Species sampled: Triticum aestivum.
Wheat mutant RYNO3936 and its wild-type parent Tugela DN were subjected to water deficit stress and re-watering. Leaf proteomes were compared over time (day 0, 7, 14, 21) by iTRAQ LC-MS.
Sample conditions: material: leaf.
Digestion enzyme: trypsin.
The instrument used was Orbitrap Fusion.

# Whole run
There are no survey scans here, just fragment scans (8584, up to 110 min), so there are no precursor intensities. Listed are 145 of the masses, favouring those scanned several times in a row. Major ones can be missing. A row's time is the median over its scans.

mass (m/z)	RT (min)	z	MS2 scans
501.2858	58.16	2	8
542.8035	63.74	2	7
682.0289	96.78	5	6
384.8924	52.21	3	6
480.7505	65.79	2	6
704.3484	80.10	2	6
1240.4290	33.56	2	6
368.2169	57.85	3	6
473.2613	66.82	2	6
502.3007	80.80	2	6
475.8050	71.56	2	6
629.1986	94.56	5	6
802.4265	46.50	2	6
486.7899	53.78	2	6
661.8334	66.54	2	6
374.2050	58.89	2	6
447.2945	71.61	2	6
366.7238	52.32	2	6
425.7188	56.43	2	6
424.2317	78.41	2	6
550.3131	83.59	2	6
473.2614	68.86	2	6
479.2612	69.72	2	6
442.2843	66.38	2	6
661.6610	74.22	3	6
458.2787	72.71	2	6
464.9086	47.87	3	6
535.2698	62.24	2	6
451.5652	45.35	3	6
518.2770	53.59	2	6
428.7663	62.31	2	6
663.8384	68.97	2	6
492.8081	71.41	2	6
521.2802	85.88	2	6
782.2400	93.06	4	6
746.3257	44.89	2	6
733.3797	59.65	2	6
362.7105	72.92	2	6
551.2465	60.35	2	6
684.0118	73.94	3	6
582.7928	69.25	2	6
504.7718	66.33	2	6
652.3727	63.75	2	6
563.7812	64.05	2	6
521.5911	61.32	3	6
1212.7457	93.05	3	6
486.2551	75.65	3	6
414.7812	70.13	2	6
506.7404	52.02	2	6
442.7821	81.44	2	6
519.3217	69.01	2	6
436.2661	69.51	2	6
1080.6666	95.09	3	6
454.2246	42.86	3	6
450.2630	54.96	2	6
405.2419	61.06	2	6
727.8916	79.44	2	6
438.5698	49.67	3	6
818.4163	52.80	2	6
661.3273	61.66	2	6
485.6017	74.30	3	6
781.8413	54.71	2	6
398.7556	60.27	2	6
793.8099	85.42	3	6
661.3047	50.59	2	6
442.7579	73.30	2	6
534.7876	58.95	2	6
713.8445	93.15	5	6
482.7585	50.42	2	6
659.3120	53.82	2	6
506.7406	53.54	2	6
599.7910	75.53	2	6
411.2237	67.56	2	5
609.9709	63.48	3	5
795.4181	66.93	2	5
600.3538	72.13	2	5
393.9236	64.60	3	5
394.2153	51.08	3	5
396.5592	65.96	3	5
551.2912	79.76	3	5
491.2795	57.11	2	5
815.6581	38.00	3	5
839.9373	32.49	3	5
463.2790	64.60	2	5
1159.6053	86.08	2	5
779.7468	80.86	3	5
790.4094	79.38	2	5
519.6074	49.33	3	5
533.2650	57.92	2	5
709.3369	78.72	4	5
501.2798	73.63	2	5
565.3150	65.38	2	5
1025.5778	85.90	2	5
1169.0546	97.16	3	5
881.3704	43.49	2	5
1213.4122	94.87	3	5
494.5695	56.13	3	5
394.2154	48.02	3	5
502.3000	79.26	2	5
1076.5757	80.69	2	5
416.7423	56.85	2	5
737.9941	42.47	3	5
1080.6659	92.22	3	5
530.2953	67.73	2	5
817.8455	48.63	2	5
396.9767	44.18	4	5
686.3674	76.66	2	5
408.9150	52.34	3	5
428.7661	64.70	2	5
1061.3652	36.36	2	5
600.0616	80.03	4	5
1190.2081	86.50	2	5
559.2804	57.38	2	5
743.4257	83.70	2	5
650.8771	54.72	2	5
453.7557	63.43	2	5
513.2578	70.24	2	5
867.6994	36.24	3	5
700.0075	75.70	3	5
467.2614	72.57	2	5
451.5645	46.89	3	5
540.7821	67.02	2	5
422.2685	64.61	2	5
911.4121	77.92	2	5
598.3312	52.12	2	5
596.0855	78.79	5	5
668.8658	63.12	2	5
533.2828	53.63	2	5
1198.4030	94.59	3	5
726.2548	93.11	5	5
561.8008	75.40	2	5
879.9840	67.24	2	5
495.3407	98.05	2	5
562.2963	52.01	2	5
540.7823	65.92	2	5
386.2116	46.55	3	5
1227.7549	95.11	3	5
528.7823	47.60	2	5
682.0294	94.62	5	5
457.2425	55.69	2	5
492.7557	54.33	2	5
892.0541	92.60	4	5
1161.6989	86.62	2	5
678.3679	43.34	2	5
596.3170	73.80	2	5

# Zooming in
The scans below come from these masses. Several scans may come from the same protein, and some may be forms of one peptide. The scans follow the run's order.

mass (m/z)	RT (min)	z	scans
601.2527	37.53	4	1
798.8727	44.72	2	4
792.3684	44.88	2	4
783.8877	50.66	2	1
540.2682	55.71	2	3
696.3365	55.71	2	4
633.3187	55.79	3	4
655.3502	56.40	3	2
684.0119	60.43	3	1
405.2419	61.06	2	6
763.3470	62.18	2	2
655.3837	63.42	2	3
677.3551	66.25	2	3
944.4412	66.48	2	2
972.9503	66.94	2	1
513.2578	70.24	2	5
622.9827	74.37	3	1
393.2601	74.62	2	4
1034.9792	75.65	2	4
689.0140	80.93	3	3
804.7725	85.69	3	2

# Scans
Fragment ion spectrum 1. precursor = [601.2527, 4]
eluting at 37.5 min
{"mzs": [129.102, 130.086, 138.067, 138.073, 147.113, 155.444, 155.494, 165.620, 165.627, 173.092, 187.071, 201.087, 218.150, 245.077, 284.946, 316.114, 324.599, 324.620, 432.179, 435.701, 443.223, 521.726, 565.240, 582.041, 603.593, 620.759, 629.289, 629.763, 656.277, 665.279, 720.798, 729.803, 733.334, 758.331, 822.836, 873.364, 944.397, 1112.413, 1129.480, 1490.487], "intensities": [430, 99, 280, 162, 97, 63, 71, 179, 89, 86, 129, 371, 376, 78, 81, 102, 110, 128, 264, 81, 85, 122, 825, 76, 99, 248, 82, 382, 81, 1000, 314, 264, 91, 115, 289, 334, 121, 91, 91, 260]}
Explained peaks:
  147.113 y1 +K
  218.150 y2 +A
  733.334 y7
  435.701 y8 2+ +H
  521.726 y10 2+ +GD
  1129.480 y11 +S
  565.240 y11 2+
  629.763 y12 2+ +E
  665.279 y13 2+ +A
  729.803 y14 2+ +E
  822.836 y16 2+ +DA
  443.223 b4
  629.289 b6 +DA
  758.331 b7 +E
  873.364 b8 +D
  944.397 b9 +A
  129.102 y1-H2O
  130.086 y1-NH3
  620.759 y12-H2O 2+
  656.277 y13-H2O 2+
  720.798 y14-H2O 2+
  173.092 int AE-CO
  187.071 int DA
  201.087 int AE
  245.077 int ED
  316.114 int EDA
Candidate: GKQEDAEDAEAESGDHADAEEAK - 99%

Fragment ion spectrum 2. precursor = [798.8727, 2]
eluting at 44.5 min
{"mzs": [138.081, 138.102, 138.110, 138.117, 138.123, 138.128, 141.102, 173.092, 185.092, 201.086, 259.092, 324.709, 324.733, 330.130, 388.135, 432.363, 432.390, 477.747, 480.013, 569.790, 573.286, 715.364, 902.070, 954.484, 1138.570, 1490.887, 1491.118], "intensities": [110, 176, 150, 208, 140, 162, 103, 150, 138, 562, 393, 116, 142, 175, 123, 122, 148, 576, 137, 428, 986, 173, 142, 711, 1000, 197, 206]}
Explained peaks:
  573.286 y5
  715.364 y7 +AA
  954.484 y10 +PAA
  477.747 y10 2+
  1138.570 y12 +PS
  569.790 y12 2+
  201.086 b2 +AE
  330.130 b3 +E
  173.092 a2
  185.092 int PS
  259.092 int EE
  388.135 int EEE
Candidate: AEEEPSPAAAAPAEEK - 90%

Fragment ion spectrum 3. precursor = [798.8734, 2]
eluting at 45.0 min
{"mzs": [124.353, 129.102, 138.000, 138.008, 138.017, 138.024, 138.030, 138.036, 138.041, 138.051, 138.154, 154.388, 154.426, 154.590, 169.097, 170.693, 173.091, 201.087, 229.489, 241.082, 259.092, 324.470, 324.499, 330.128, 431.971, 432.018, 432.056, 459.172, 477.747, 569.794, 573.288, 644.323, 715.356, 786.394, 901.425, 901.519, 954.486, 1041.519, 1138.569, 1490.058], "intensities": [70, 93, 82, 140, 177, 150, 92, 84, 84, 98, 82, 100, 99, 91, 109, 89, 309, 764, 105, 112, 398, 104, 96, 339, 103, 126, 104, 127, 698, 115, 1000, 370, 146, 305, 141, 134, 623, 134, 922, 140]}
The same precursor as scan 2. The peaks in common include scan 2's b2, b3, y5, y7, y10, y10 2+, y12 and y12 2+.
Explained peaks:
  573.288 y5
  644.323 y6 +A
  715.356 y7 +A
  786.394 y8 +A
  954.486 y10 +PA
  477.747 y10 2+
  1041.519 y11 +S
  1138.569 y12 +P
  569.794 y12 2+
  201.087 b2 +AE
  330.128 b3 +E
  459.172 b4 +E
  129.102 y1-H2O
  173.091 a2
  169.097 int PA
  241.082 int EE-H2O
  259.092 int EE
Candidate: AEEEPSPAAAAPAEEK - 99%

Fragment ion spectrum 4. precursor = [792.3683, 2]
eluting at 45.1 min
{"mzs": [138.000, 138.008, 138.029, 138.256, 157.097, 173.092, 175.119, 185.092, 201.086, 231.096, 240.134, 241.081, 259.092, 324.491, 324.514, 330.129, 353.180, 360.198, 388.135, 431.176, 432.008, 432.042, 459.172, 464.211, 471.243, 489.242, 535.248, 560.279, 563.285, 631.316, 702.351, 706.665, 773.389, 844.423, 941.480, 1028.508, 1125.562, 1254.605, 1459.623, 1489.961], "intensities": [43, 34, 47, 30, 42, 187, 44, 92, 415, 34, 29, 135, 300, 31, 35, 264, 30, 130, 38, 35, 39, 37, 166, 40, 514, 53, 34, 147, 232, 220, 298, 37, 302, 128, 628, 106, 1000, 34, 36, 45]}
Explained peaks:
  175.119 y1 +R
  360.198 y3 +GQ
  489.242 y4 +E
  560.279 y5 +A
  631.316 y6 +A
  702.351 y7 +A
  773.389 y8 +A
  844.423 y9 +A
  941.480 y10 +P
  471.243 y10 2+
  1028.508 y11 +S
  1125.562 y12 +P
  563.285 y12 2+
  1254.605 y13 +E
  201.086 b2 +AE
  330.129 b3 +E
  459.172 b4 +E
  173.092 a2
  431.176 a4
  157.097 int PS-CO
  185.092 int PS
  231.096 int EE-CO
  240.134 int PAA
  241.081 int EE-H2O
  259.092 int EE
  353.180 int PSPA
  388.135 int EEE
Candidate: AEEEPSPAAAAAEGQR - 99%

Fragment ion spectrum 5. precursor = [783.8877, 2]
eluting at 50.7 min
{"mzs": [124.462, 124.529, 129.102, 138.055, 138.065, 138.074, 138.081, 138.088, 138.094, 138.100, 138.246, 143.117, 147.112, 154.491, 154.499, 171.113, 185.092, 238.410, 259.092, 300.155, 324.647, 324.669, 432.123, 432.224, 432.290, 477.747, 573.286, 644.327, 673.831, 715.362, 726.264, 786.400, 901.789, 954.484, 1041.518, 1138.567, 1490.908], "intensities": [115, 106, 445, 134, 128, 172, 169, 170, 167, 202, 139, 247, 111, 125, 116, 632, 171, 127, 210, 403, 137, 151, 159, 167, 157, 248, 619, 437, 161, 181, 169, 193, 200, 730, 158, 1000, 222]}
Explained peaks:
  147.112 y1 +K
  573.286 y5
  644.327 y6 +A
  715.362 y7 +A
  786.400 y8 +A
  954.484 y10 +PA
  477.747 y10 2+
  1041.518 y11 +S
  1138.567 y12 +P
  171.113 b2 +AV
  300.155 b3 +E
  129.102 y1-H2O
  143.117 a2
  185.092 int PS
  259.092 int EE
Candidate: AVEEPSPAAAAPAEEK - 99%

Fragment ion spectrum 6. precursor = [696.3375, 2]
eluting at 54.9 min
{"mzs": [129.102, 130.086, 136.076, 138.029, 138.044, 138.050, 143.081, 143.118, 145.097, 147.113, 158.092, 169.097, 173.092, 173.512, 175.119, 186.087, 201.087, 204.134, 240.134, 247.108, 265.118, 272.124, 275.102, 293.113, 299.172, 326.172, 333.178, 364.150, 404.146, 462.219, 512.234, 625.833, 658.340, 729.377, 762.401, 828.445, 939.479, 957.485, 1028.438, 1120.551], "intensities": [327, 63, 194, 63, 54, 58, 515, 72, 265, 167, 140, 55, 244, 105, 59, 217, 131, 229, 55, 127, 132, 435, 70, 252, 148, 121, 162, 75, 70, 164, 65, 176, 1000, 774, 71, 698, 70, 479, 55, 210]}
Explained peaks:
  147.113 y1 +K
  333.178 y3 +GE
  462.219 y4 +E
  658.340 y6 +PV
  729.377 y7 +A
  828.445 y8 +V
  957.485 y9 +E
  1120.551 y10 +Y
  143.081 b2 +AA
  272.124 b3 +E
  129.102 y1-H2O
  130.086 y1-NH3
  939.479 y9-H2O
  169.097 int AP
  173.092 int AE-CO
  201.087 int AE
  265.118 int EY-CO
  275.102 int EY-H2O
  293.113 int EY
  326.172 int PVE
  364.150 int AEY
  512.234 int PVEGE
  136.076 imm. Y
Candidate: AAEYEVAPVEGEK - 99%

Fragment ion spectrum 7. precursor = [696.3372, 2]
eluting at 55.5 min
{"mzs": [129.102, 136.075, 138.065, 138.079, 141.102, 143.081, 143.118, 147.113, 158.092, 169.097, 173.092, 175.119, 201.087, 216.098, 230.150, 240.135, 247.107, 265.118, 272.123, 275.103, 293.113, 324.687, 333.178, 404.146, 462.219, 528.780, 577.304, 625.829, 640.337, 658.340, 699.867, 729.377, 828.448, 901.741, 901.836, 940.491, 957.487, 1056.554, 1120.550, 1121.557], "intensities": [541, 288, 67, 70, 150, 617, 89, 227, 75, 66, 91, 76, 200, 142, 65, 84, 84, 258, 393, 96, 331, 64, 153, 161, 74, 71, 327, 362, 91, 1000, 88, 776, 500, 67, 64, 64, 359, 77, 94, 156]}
Same precursor as scan 6. The peaks in common include scan 6's y1, y3, y4, y6, y7, y8, y9 and y10.
Explained peaks:
  147.113 y1 +K
  333.178 y3 +GE
  462.219 y4 +E
  658.340 y6 +PV
  729.377 y7 +A
  828.448 y8 +V
  957.487 y9 +E
  1120.550 y10 +Y
  143.081 b2 +AA
  272.123 b3 +E
  129.102 y1-H2O
  141.102 int AP-CO
  169.097 int AP
  173.092 int AE-CO
  201.087 int AE
  265.118 int EY-CO
  275.103 int EY-H2O
  293.113 int EY
  136.075 imm. Y
Candidate: AAEYEVAPVEGEK - 99%

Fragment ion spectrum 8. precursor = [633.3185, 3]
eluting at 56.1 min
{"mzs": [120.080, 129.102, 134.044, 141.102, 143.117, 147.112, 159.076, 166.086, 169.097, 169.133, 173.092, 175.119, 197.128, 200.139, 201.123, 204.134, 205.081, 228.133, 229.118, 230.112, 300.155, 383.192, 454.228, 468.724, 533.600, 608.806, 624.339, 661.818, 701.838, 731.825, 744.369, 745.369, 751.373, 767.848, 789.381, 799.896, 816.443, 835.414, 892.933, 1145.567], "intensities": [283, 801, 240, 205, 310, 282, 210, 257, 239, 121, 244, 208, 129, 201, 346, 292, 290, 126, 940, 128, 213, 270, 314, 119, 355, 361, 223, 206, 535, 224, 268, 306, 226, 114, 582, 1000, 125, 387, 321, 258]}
Explained peaks:
  147.112 y1 +K
  204.134 y2 +G
  1145.567 y10
  608.806 y11 2+ +A
  701.838 y13 2+ +AD
  751.373 y14 2+ +V
  799.896 y15 2+ +P
  533.600 y15 3+
  835.414 y16 2+ +A
  892.933 y17 2+ +D
  229.118 b2 +ID
  300.155 b3 +A
  129.102 y1-H2O
  201.123 a2
  141.102 int AP-CO
  169.097 int AP
  169.133 int PV-CO
  197.128 int PV
  383.192 int DAPV
  454.228 int PVADA
Candidate: IDAPVADAPEKTEEVEGK - 99%

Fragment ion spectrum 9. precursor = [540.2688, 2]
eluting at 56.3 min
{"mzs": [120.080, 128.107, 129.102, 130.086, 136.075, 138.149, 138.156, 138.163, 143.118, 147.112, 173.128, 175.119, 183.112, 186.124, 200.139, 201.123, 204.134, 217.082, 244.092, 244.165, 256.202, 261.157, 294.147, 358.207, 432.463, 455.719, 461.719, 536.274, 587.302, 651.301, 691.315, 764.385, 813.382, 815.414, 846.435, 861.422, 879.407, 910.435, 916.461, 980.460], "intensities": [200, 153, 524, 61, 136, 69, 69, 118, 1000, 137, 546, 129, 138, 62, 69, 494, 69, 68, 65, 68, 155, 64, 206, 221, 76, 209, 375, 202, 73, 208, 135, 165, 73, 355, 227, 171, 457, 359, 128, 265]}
Explained peaks:
  147.112 y1 +K
  294.147 y2 +M(+15.99)
  536.274 y4 +LE
  651.301 y5 +D
  764.385 y6 +L
  879.407 y7 +D
  980.460 y8 +T
  201.123 b2 +VT
  129.102 y1-H2O
  130.086 y1-NH3
  587.302 y5-CH4SO
  815.414 y7-CH4SO
  916.461 y8-CH4SO
  183.112 b2-H2O
  173.128 a2
Candidate: VTDLDLEM(+15.99)K - 99%

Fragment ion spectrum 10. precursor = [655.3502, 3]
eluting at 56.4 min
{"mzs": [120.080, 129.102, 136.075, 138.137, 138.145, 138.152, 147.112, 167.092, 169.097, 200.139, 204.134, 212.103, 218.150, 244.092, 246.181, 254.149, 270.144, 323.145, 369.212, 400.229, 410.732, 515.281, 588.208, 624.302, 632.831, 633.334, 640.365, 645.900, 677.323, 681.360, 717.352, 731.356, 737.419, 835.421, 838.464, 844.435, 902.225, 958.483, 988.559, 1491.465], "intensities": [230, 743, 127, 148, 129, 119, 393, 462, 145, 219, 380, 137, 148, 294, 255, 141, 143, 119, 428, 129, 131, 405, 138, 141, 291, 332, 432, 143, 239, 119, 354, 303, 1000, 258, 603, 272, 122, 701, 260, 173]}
Explained peaks:
  147.112 y1 +K
  246.181 y2 +V
  640.365 y6
  737.419 y7 +P
  369.212 y7 2+
  838.464 y8 +T
  731.356 b7
  844.435 b8 +I
  958.483 b9 +N
  129.102 y1-H2O
  410.732 y8-H2O 2+
  169.097 int PA
  212.103 int NP
  270.144 int PAT
Candidate: KVEADSTINPATPPPAEVK - 90%

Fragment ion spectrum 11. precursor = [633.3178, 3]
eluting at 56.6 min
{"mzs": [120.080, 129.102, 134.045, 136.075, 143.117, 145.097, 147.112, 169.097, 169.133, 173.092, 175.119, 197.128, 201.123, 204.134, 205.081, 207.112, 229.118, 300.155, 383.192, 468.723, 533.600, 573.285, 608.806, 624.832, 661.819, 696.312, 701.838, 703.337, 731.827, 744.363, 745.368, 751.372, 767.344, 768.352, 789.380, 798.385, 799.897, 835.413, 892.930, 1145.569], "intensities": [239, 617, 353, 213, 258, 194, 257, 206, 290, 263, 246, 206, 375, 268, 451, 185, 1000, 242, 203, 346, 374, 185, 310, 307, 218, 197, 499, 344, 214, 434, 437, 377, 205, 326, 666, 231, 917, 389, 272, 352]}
The same precursor as scan 8. Recurring here: that scan's y10, y11 2+, y13 2+, y14 2+, y15 2+, y15 3+, y16 2+ and y17 2+.
Explained peaks:
  147.112 y1 +K
  204.134 y2 +G
  1145.569 y10
  573.285 y10 2+
  608.806 y11 2+ +A
  701.838 y13 2+ +AD
  751.372 y14 2+ +V
  799.897 y15 2+ +P
  533.600 y15 3+
  835.413 y16 2+ +A
  892.930 y17 2+ +D
  229.118 b2 +ID
  300.155 b3 +A
  129.102 y1-H2O
  201.123 a2
  383.192 int DAPV
Candidate: IDAPVADAPEKTEEVEGK - 99%

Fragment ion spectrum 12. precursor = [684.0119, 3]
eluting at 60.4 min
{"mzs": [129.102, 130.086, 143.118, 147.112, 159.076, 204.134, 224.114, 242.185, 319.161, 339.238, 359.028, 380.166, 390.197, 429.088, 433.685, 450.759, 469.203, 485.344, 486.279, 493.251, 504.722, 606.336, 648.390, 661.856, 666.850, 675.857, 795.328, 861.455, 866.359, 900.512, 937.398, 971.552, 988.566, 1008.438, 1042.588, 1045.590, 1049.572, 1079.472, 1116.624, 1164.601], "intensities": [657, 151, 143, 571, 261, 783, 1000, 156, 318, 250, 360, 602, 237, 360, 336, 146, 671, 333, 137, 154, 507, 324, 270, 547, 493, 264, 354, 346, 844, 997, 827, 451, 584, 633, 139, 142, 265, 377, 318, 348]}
Explained peaks:
  147.112 y1 +K
  485.344 y4 +PLK
  900.512 y8
  450.759 y8 2+
  971.552 y9 +A
  486.279 y9 2+
  1042.588 y10 +A
  795.328 b8
  866.359 b9 +A
  433.685 b9 2+
  937.398 b10 +A
  469.203 b10 2+
  1008.438 b11 +A
  504.722 b11 2+
  1079.472 b12 +A
  129.102 y1-H2O
  130.086 y1-NH3
  242.185 int LK
  339.238 int PLK
Candidate: (+42.01)-ASEGEHAAAAAAAGEQTPLKK - 90%

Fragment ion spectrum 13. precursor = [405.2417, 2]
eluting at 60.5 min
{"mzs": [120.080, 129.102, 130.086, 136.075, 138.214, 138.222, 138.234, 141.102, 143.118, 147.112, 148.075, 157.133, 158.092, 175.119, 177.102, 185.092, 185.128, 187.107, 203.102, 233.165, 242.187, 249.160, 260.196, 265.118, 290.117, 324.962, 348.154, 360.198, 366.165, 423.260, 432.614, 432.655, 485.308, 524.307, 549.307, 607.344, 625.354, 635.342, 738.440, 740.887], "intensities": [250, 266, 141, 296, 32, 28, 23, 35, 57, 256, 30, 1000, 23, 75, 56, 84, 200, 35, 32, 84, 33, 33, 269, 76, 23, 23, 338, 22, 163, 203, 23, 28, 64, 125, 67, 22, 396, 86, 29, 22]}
Explained peaks:
  147.112 y1 +K
  260.196 y2 +L
  423.260 y3 +Y
  524.307 y4 +T
  625.354 y5 +T
  738.440 y6 +L
  185.128 b2 +AL
  129.102 y1-H2O
  130.086 y1-NH3
  242.187 y2-H2O
  607.344 y5-H2O
  157.133 a2
  185.092 int TT-H2O
  203.102 int TT
  265.118 int TY
  348.154 int TTY-H2O
  366.165 int TTY
  136.075 imm. Y
Candidate: ALTTYLK - 99%

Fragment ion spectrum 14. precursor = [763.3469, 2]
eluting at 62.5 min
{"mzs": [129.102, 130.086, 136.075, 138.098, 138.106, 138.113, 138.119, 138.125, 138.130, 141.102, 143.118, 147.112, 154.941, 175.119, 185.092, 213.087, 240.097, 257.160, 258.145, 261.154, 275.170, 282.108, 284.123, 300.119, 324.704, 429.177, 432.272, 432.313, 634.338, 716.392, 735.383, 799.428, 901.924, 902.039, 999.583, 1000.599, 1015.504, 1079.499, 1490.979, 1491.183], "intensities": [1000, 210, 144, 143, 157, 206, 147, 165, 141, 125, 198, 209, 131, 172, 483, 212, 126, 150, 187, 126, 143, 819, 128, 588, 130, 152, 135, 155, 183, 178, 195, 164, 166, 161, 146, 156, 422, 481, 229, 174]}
Explained peaks:
  147.112 y1 +K
  275.170 y2 +Q
  716.392 y6
  1079.499 y9 +SEM(+15.99)
  213.087 b2 +DP
  300.119 b3 +S
  129.102 y1-H2O
  130.086 y1-NH3
  257.160 y2-H2O
  258.145 y2-NH3
  799.428 y7-CH4SO
  1015.504 y9-CH4SO
  282.108 b3-H2O
  429.177 b4-H2O
  185.092 a2
Candidate: DPSFSEM(+15.99)AEQLQK - 99%

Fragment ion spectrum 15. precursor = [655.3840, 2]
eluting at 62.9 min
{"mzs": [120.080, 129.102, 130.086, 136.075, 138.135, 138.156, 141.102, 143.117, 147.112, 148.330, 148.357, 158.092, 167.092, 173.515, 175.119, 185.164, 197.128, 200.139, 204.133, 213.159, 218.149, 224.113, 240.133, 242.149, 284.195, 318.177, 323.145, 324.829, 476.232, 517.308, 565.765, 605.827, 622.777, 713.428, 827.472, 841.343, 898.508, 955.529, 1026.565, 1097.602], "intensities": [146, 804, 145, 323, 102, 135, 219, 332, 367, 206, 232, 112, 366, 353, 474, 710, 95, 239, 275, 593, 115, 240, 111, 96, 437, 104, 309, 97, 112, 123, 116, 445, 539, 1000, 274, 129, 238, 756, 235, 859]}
Explained peaks:
  175.119 y1 +R
  517.308 y4 +QIT
  713.428 y6 +PV
  827.472 y7 +N
  898.508 y8 +A
  955.529 y9 +G
  1026.565 y10 +A
  1097.602 y11 +A
  213.159 b2 +VI
  284.195 b3 +A
  158.092 y1-NH3
  185.164 a2
  197.128 int PV
  242.149 int QI
Candidate: VIAAGANPVQITR - 99%

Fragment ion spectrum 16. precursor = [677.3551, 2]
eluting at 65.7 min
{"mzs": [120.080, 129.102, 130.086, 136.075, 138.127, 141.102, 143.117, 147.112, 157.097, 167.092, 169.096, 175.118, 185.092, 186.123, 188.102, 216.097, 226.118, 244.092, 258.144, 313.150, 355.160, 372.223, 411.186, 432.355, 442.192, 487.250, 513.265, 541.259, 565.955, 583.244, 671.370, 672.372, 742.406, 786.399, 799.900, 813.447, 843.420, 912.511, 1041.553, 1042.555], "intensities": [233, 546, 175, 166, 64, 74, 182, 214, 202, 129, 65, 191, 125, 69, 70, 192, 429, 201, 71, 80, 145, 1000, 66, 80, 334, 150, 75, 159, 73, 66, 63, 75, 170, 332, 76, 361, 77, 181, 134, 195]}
Explained peaks:
  147.112 y1 +K
  372.223 y3 +PQ
  487.250 y4 +D
  671.370 y6 +AL
  742.406 y7 +A
  813.447 y8 +A
  912.511 y9 +V
  1041.553 y10 +E
  185.092 b2 +SP
  313.150 b3 +Q
  442.192 b4 +E
  541.259 b5 +V
  129.102 y1-H2O
  130.086 y1-NH3
  258.144 y2-NH3
  157.097 a2
  513.265 a5
  226.118 int PQ
  355.160 int PQE
Candidate: SPQEVAAALDPQK - 99%

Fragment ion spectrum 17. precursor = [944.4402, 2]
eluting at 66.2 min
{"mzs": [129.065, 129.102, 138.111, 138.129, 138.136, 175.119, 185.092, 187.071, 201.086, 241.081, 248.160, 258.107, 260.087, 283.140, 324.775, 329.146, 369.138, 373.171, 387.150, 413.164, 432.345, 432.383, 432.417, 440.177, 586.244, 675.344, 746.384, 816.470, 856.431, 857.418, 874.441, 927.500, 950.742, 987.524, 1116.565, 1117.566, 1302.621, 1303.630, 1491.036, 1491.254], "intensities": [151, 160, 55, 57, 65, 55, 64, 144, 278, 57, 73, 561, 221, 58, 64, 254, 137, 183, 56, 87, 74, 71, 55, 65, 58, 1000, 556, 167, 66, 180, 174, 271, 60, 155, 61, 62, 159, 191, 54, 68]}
Explained peaks:
  248.160 y2 +TK
  675.344 y6
  746.384 y7 +A
  874.441 y8 +Q
  987.524 y9 +L
  1116.565 y10 +E
  1302.621 y12 +GE
  129.065 b2 +AG
  258.107 b3 +E
  329.146 b4 +A
  586.244 b6 +EQ
  129.102 y1-H2O
  856.431 y8-H2O
  857.418 y8-NH3
  440.177 b5-H2O
  185.092 int PS
  187.071 int GE
  201.086 int EA
  387.150 int GEAE
  1117.566 y10 iso1
  1303.630 y12 iso1
Candidate: AGEAEQGEELQAPSGWTK - 99%

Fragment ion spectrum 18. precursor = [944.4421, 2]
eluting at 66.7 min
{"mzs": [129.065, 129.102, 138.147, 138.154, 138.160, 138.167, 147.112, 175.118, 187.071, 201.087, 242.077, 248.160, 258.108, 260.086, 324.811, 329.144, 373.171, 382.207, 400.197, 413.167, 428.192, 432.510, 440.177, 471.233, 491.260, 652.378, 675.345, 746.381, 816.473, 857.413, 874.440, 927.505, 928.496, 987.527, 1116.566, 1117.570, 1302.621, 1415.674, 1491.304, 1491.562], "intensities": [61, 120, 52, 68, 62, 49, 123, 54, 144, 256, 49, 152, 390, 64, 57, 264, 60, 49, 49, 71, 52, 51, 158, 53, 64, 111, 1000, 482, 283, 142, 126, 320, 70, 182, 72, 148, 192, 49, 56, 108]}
The same precursor as scan 17. Recurring here: that scan's b4, y2, y6, y7, y8, y9, y10 and y12.
Explained peaks:
  147.112 y1 +K
  248.160 y2 +T
  491.260 y4 +GW
  675.345 y6 +PS
  746.381 y7 +A
  874.440 y8 +Q
  987.527 y9 +L
  1116.566 y10 +E
  1302.621 y12 +GE
  129.065 b2 +AG
  258.108 b3 +E
  329.144 b4 +A
  129.102 y1-H2O
  857.413 y8-NH3
  440.177 b5-H2O
  187.071 int GE
  201.087 int EA
  428.192 int PSGW
Candidate: AGEAEQGEELQAPSGWTK - 99%

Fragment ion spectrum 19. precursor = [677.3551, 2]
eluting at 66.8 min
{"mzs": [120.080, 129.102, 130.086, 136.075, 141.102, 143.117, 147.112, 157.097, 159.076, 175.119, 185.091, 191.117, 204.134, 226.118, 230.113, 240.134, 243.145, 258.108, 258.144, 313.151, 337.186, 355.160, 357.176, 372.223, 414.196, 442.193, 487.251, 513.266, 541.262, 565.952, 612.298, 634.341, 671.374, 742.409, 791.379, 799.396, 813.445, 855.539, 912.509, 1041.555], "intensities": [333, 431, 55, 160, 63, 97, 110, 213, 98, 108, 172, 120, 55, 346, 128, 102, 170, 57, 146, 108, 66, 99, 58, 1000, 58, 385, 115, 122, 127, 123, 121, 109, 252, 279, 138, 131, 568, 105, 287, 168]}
Same precursor as scan 16. The peaks in common include scan 16's y1, y3, y4, y6, y7, y8, y9 and y10.
Explained peaks:
  147.112 y1 +K
  372.223 y3 +PQ
  487.251 y4 +D
  671.374 y6 +AL
  742.409 y7 +A
  813.445 y8 +A
  912.509 y9 +V
  1041.555 y10 +E
  185.091 b2 +SP
  313.151 b3 +Q
  442.193 b4 +E
  541.262 b5 +V
  612.298 b6 +A
  129.102 y1-H2O
  130.086 y1-NH3
  258.144 y2-NH3
  157.097 a2
  414.196 a4
  513.266 a5
  226.118 int PQ
  230.113 int QE-CO
  258.108 int QE
  355.160 int PQE
  357.176 int QEV
Candidate: SPQEVAAALDPQK - 99%

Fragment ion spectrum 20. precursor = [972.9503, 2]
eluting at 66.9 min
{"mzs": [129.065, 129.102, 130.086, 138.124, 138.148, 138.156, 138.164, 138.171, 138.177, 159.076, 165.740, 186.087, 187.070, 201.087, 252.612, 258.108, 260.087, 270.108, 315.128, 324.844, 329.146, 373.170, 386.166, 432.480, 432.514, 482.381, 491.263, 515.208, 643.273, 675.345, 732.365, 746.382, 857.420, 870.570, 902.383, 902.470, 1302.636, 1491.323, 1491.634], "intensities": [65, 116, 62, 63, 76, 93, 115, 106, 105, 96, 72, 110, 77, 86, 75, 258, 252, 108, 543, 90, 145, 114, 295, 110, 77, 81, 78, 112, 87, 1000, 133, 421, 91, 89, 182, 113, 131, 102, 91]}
Against scan 18, this peptide measures about 57.02 Da heavier. Shared peaks include that scan's y4, y6, y7 and y12. Moved by the same mass: that scan's b2 to 186.087, b3 to 315.128, b4 to 386.166.
Explained peaks:
  491.263 y4
  675.345 y6 +PS
  746.382 y7 +A
  1302.636 y12
  129.065 b1 +(+57.02)-A
  186.087 b2 +G
  315.128 b3 +E
  386.166 b4 +A
  515.208 b5 +E
  643.273 b6 +Q
  129.102 y1-H2O
  130.086 y1-NH3
  857.420 y8-NH3
  159.076 int GE-CO
  187.070 int GE
  201.087 int EA
  258.108 int EQ
  329.146 int AEQ
Candidate: (+57.02)-AGEAEQGEELQAPSGWTK - 85% / something else - 15%

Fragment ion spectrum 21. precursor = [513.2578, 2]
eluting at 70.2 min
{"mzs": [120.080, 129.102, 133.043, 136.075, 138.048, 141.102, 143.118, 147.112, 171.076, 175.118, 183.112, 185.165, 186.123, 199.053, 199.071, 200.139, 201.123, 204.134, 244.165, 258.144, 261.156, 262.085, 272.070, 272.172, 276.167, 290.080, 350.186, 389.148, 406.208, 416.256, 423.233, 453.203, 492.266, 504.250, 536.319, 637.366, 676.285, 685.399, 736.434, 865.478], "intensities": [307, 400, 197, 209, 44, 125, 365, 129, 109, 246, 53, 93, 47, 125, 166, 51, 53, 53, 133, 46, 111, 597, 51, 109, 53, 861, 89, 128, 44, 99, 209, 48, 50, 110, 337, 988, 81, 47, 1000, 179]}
Explained peaks:
  175.118 y1 +R
  276.167 y2 +T
  423.233 y3 +F
  536.319 y4 +L
  637.366 y5 +T
  736.434 y6 +V
  865.478 y7 +E
  290.080 b2 +C(+57.02)E
  389.148 b3 +V
  406.208 y3-NH3
  272.070 b2-H2O
  133.043 a1
  262.085 a2
  504.250 parent-H2O 2+
  183.112 int VT-H2O
  201.123 int VT
  120.080 imm. F
Candidate: C(+57.02)EVTLFTR - 99%

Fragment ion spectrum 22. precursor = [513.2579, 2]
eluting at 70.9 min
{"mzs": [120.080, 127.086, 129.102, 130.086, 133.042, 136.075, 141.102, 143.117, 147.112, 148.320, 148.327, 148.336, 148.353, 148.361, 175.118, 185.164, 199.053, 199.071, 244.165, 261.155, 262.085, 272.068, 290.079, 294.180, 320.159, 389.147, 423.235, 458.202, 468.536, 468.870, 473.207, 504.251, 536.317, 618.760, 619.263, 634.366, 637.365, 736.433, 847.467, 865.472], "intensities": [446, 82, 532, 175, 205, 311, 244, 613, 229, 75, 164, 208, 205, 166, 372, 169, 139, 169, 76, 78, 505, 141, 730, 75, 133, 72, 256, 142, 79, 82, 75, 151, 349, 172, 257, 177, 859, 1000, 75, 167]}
Same precursor as scan 21. Shared peaks include that scan's b2, b3, y1, y3, y4, y5, y6 and y7.
Explained peaks:
  175.118 y1 +R
  423.235 y3 +FT
  536.317 y4 +L
  637.365 y5 +T
  736.433 y6 +V
  865.472 y7 +E
  290.079 b2 +C(+57.02)E
  389.147 b3 +V
  847.467 y7-H2O
  272.068 b2-H2O
  133.042 a1
  262.085 a2
  504.251 parent-H2O 2+
  120.080 imm. F
Candidate: C(+57.02)EVTLFTR - 99%

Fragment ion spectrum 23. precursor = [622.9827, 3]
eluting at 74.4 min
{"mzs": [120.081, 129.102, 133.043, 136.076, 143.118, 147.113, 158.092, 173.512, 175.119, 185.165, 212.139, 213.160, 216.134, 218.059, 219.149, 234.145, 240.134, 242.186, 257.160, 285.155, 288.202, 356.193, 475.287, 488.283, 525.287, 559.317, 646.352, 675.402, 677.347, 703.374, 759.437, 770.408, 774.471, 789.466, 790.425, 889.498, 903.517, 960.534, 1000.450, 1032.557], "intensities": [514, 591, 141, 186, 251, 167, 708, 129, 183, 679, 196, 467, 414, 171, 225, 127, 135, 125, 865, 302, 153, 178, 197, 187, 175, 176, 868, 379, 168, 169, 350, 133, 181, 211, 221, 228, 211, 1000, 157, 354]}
Explained peaks:
  175.119 y1 +R
  288.202 y2 +L
  488.283 y4 +AE
  559.317 y5 +A
  646.352 y6 +S
  759.437 y7 +I
  158.092 y1-NH3
  129.102 a1
  120.081 imm. F
Candidate: (+57.02)-VFDKDQNGFISAAELR - 35% / something else - 65%

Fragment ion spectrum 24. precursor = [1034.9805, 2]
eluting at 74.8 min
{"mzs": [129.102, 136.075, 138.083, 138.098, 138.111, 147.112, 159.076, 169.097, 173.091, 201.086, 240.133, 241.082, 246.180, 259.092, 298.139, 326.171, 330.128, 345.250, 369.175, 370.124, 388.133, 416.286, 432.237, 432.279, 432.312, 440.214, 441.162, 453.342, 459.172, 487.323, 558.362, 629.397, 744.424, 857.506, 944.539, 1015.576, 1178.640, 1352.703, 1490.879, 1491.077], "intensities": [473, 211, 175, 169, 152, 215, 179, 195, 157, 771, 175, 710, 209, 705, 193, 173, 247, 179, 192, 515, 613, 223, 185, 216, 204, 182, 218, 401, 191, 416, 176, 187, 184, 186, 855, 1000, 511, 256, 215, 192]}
Explained peaks:
  147.112 y1 +K
  246.180 y2 +V
  345.250 y3 +V
  416.286 y4 +A
  487.323 y5 +A
  558.362 y6 +A
  629.397 y7 +A
  744.424 y8 +D
  857.506 y9 +I
  944.539 y10 +S
  1015.576 y11 +A
  1178.640 y12 +Y
  1352.703 y14 +SS
  201.086 b2 +AE
  330.128 b3 +E
  459.172 b4 +E
  129.102 y1-H2O
  441.162 b4-H2O
  173.091 a2
  159.076 int AS
  241.082 int EE-H2O
  259.092 int EE
  370.124 int EEE-H2O
  388.133 int EEE
  136.075 imm. Y
Candidate: AEEEEESSYASIDAAAAVVK - 99%

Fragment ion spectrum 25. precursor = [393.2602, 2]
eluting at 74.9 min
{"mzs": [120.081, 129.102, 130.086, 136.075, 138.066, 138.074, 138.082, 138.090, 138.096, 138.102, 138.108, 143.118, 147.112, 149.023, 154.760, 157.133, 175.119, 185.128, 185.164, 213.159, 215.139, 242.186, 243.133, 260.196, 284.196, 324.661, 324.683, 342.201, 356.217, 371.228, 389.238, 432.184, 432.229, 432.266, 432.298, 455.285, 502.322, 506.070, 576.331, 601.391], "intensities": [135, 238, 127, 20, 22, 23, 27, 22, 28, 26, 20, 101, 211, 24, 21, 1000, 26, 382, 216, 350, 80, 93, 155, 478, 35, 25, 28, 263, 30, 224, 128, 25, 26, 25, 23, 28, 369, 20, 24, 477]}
Explained peaks:
  147.112 y1 +K
  260.196 y2 +L
  389.238 y3 +E
  502.322 y4 +L
  601.391 y5 +V
  185.128 b2 +AL
  284.196 b3 +V
  129.102 y1-H2O
  130.086 y1-NH3
  242.186 y2-H2O
  371.228 y3-H2O
  157.133 a2
  185.164 int LV-CO
  213.159 int LV
  215.139 int LE-CO
  243.133 int LE
  342.201 int VLE
  356.217 int LEL
  455.285 int LVLE
Candidate: ALVLELK - 98%

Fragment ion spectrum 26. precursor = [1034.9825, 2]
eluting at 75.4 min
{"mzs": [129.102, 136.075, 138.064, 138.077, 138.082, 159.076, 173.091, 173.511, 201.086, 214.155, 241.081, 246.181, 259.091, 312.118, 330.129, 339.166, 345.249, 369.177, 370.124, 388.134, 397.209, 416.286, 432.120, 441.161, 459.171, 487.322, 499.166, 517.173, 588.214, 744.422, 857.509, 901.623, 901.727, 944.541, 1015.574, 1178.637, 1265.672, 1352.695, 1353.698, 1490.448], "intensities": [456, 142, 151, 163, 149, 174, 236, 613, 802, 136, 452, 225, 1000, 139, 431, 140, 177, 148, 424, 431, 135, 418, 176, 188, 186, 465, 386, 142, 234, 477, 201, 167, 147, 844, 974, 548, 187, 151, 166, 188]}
The same precursor as scan 24. Shared peaks include scan 24's y4, y5, y8, y9, y10, y11, y12 and y14.
Explained peaks:
  246.181 y2 +VK
  345.249 y3 +V
  416.286 y4 +A
  487.322 y5 +A
  744.422 y8 +DAA
  857.509 y9 +I
  944.541 y10 +S
  1015.574 y11 +A
  1178.637 y12 +Y
  1265.672 y13 +S
  1352.695 y14 +S
  201.086 b2 +AE
  330.129 b3 +E
  459.171 b4 +E
  588.214 b5 +E
  129.102 y1-H2O
  312.118 b3-H2O
  441.161 b4-H2O
  173.091 a2
  159.076 int AS
  241.081 int EE-H2O
  259.091 int EE
  370.124 int EEE-H2O
  388.134 int EEE
  517.173 int EEEE
  136.075 imm. Y
  1353.698 y14 iso1
Candidate: AEEEEESSYASIDAAAAVVK - 99%

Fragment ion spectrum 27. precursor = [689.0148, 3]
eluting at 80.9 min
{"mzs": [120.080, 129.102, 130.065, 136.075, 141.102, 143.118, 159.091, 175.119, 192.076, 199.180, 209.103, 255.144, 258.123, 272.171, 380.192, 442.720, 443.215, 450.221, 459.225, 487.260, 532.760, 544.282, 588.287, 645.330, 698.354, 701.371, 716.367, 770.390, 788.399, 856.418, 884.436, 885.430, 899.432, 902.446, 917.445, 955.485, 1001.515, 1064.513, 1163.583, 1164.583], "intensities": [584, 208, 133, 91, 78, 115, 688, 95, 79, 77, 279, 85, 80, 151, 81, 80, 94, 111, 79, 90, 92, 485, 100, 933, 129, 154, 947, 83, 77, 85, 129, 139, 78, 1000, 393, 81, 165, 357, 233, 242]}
Explained peaks:
  175.119 y1 +R
  272.171 y2 +P
  487.260 y4 +NT
  544.282 y5 +G
  645.330 y6 +T
  716.367 y7 +A
  902.446 y8 +W
  1001.515 y9 +V
  209.103 b2 +AH
  588.287 b7
  701.371 b8 +L
  788.399 b9 +S
  917.445 b10 +E
  459.225 b10 2+
  1064.513 b11 +F
  532.760 b11 2+
  1163.583 b12 +V
  255.144 y2-NH3
  698.354 y7-H2O
  884.436 y8-H2O
  442.720 y8-H2O 2+
  443.215 y8-NH3 2+
  770.390 b9-H2O
  899.432 b10-H2O
  450.221 b10-H2O 2+
  258.123 int WA
  380.192 int PGGPA
  120.080 imm. F
  159.091 imm. W
  1164.583 b12 iso1
Candidate: AHPGGPALSEFVWATGNTPR - 99%

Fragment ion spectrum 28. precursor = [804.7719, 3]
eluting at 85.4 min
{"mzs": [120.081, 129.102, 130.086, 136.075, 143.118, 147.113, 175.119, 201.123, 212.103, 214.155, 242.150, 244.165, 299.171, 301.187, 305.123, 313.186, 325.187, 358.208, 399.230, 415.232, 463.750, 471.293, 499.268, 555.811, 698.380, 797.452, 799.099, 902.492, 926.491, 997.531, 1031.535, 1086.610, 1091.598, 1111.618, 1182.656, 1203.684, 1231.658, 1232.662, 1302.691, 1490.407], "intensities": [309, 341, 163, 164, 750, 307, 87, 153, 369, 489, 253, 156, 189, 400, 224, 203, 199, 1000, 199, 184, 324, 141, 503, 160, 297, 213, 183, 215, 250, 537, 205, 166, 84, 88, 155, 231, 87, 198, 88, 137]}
Explained peaks:
  147.113 y1 +K
  902.492 y8
  1031.535 y9 +E
  1231.658 y11 +SL
  1302.691 y12 +A
  698.380 b6
  797.452 b7 +V
  399.230 b7 2+
  926.491 b8 +E
  463.750 b8 2+
  997.531 b9 +A
  499.268 b9 2+
  555.811 b10 2+ +L
  129.102 y1-H2O
  130.086 y1-NH3
  120.081 b2-NH3 2+
  799.099 parent-NH3 3+
Candidate: RVEAELVEALASLEGQKEEAIK - 90%

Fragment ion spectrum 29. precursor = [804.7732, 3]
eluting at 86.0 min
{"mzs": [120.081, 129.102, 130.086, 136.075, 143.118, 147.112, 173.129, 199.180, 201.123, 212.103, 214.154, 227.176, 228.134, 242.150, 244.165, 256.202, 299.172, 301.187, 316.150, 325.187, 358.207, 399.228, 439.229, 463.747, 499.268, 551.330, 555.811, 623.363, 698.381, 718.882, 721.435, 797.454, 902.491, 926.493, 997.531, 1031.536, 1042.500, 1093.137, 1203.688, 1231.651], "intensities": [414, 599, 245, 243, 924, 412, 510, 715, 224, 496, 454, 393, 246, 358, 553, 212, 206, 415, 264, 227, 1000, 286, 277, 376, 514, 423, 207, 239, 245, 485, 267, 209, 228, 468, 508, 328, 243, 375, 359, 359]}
Same precursor as scan 28. Recurring here: that scan's b8 2+, b9, b9 2+, b10 2+, y1, y8, y9 and y11.
Explained peaks:
  147.112 y1 +K
  902.491 y8
  1031.536 y9 +E
  1231.651 y11 +SL
  698.381 b6
  797.454 b7 +V
  399.228 b7 2+
  926.493 b8 +E
  463.747 b8 2+
  997.531 b9 +A
  499.268 b9 2+
  555.811 b10 2+ +L
  129.102 y1-H2O
  130.086 y1-NH3
  120.081 b2-NH3 2+
  439.229 b4-NH3
Candidate: RVEAELVEALASLEGQKEEAIK - 90%

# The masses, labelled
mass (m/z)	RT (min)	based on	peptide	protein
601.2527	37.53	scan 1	GKQEDAEDAEAESGDHADAEEAK	MBD domain-containing protein (A0A3B6KPK4)
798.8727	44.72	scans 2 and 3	AEEEPSPAAAAPAEEK	a variant or close relative of STI1/HOP DP domain-containing protein (A0A9R1GCR5)
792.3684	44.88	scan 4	AEEEPSPAAAAAEGQR	STI1/HOP DP domain-containing protein (A0A9R1GCR5)
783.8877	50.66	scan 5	AVEEPSPAAAAPAEEK	STI1/HOP DP domain-containing protein (A0A9R1GCR5)
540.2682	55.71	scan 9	VTDLDLEM(+15.99)K	MBD domain-containing protein (A0A3B6KPK4)
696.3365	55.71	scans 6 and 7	AAEYEVAPVEGEK	MBD domain-containing protein (A0A3B6KPK4)
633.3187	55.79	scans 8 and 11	IDAPVADAPEKTEEVEGK	a variant or close relative of MBD domain-containing protein (A0A3B6KPK4)
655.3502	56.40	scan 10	KVEADSTINPATPPPAEVK	MBD domain-containing protein (A0A3B6KPK4)
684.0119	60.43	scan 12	(+42.01)-ASEGEHAAAAAAAGEQTPLKK	MBD domain-containing protein (A0A3B6KPK4)
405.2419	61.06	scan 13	ALTTYLK	MBD domain-containing protein (A0A3B6KPK4)
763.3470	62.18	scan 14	DPSFSEM(+15.99)AEQLQK	STI1/HOP DP domain-containing protein (A0A9R1GCR5)
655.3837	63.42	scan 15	VIAAGANPVQITR	RuBisCO large subunit-binding protein subunit beta, chloroplastic (A0A3B6TBW8)
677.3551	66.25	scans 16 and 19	SPQEVAAALDPQK	STI1/HOP DP domain-containing protein (A0A9R1GCR5)
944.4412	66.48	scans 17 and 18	AGEAEQGEELQAPSGWTK	MBD domain-containing protein (A0A3B6KPK4)
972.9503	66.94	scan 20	(+57.02)-AGEAEQGEELQAPSGWTK	MBD domain-containing protein (A0A3B6KPK4)
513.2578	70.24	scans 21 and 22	C(+57.02)EVTLFTR	Sigma 54 modulation/S30EA ribosomal protein C-terminal domain-containing protein (A0A9R1HQ80)
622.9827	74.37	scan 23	(+57.02)-VFDKDQNGFISAAELR (only a guess)	a variant or close relative of Calmodulin (P04464), if the peptide is right
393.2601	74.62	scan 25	ALVLELK	RuBisCO large subunit-binding protein subunit beta, chloroplastic (A0A3B6TBW8)
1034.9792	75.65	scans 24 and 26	AEEEEESSYASIDAAAAVVK	Sigma 54 modulation/S30EA ribosomal protein C-terminal domain-containing protein (A0A9R1HQ80)
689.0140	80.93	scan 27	AHPGGPALSEFVWATGNTPR	a variant or close relative of MBD domain-containing protein (A0A3B6KPK4)
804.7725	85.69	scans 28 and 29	RVEAELVEALASLEGQKEEAIK	ATP synthase subunit b', chloroplastic (A0A3B6JJL9)

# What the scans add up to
- Scans 1, 6, 7, 8, 9, 10, 11, 12, 13, 17, 18, 20 and 27: 9 peptides of MBD domain-containing protein (LOC123104890, A0A3B6KPK4) or of its close relatives.
- Scans 2, 3, 4, 5, 14, 16 and 19: 5 peptides of STI1/HOP DP domain-containing protein (CFC21_054054, A0A9R1GCR5) or of its close relatives.
- Scans 15 and 25: 2 peptides of RuBisCO large subunit-binding protein subunit beta, chloroplastic (LOC123088383, A0A3B6TBW8). These scans cover residues 190-202 and 210-216 of its 629 residues.
- Scans 21, 22, 24 and 26: 2 peptides of Sigma 54 modulation/S30EA ribosomal protein C-terminal domain-containing protein (CFC21_075192, A0A9R1HQ80). These scans cover residues 129-136 and 143-162 of its 316 residues.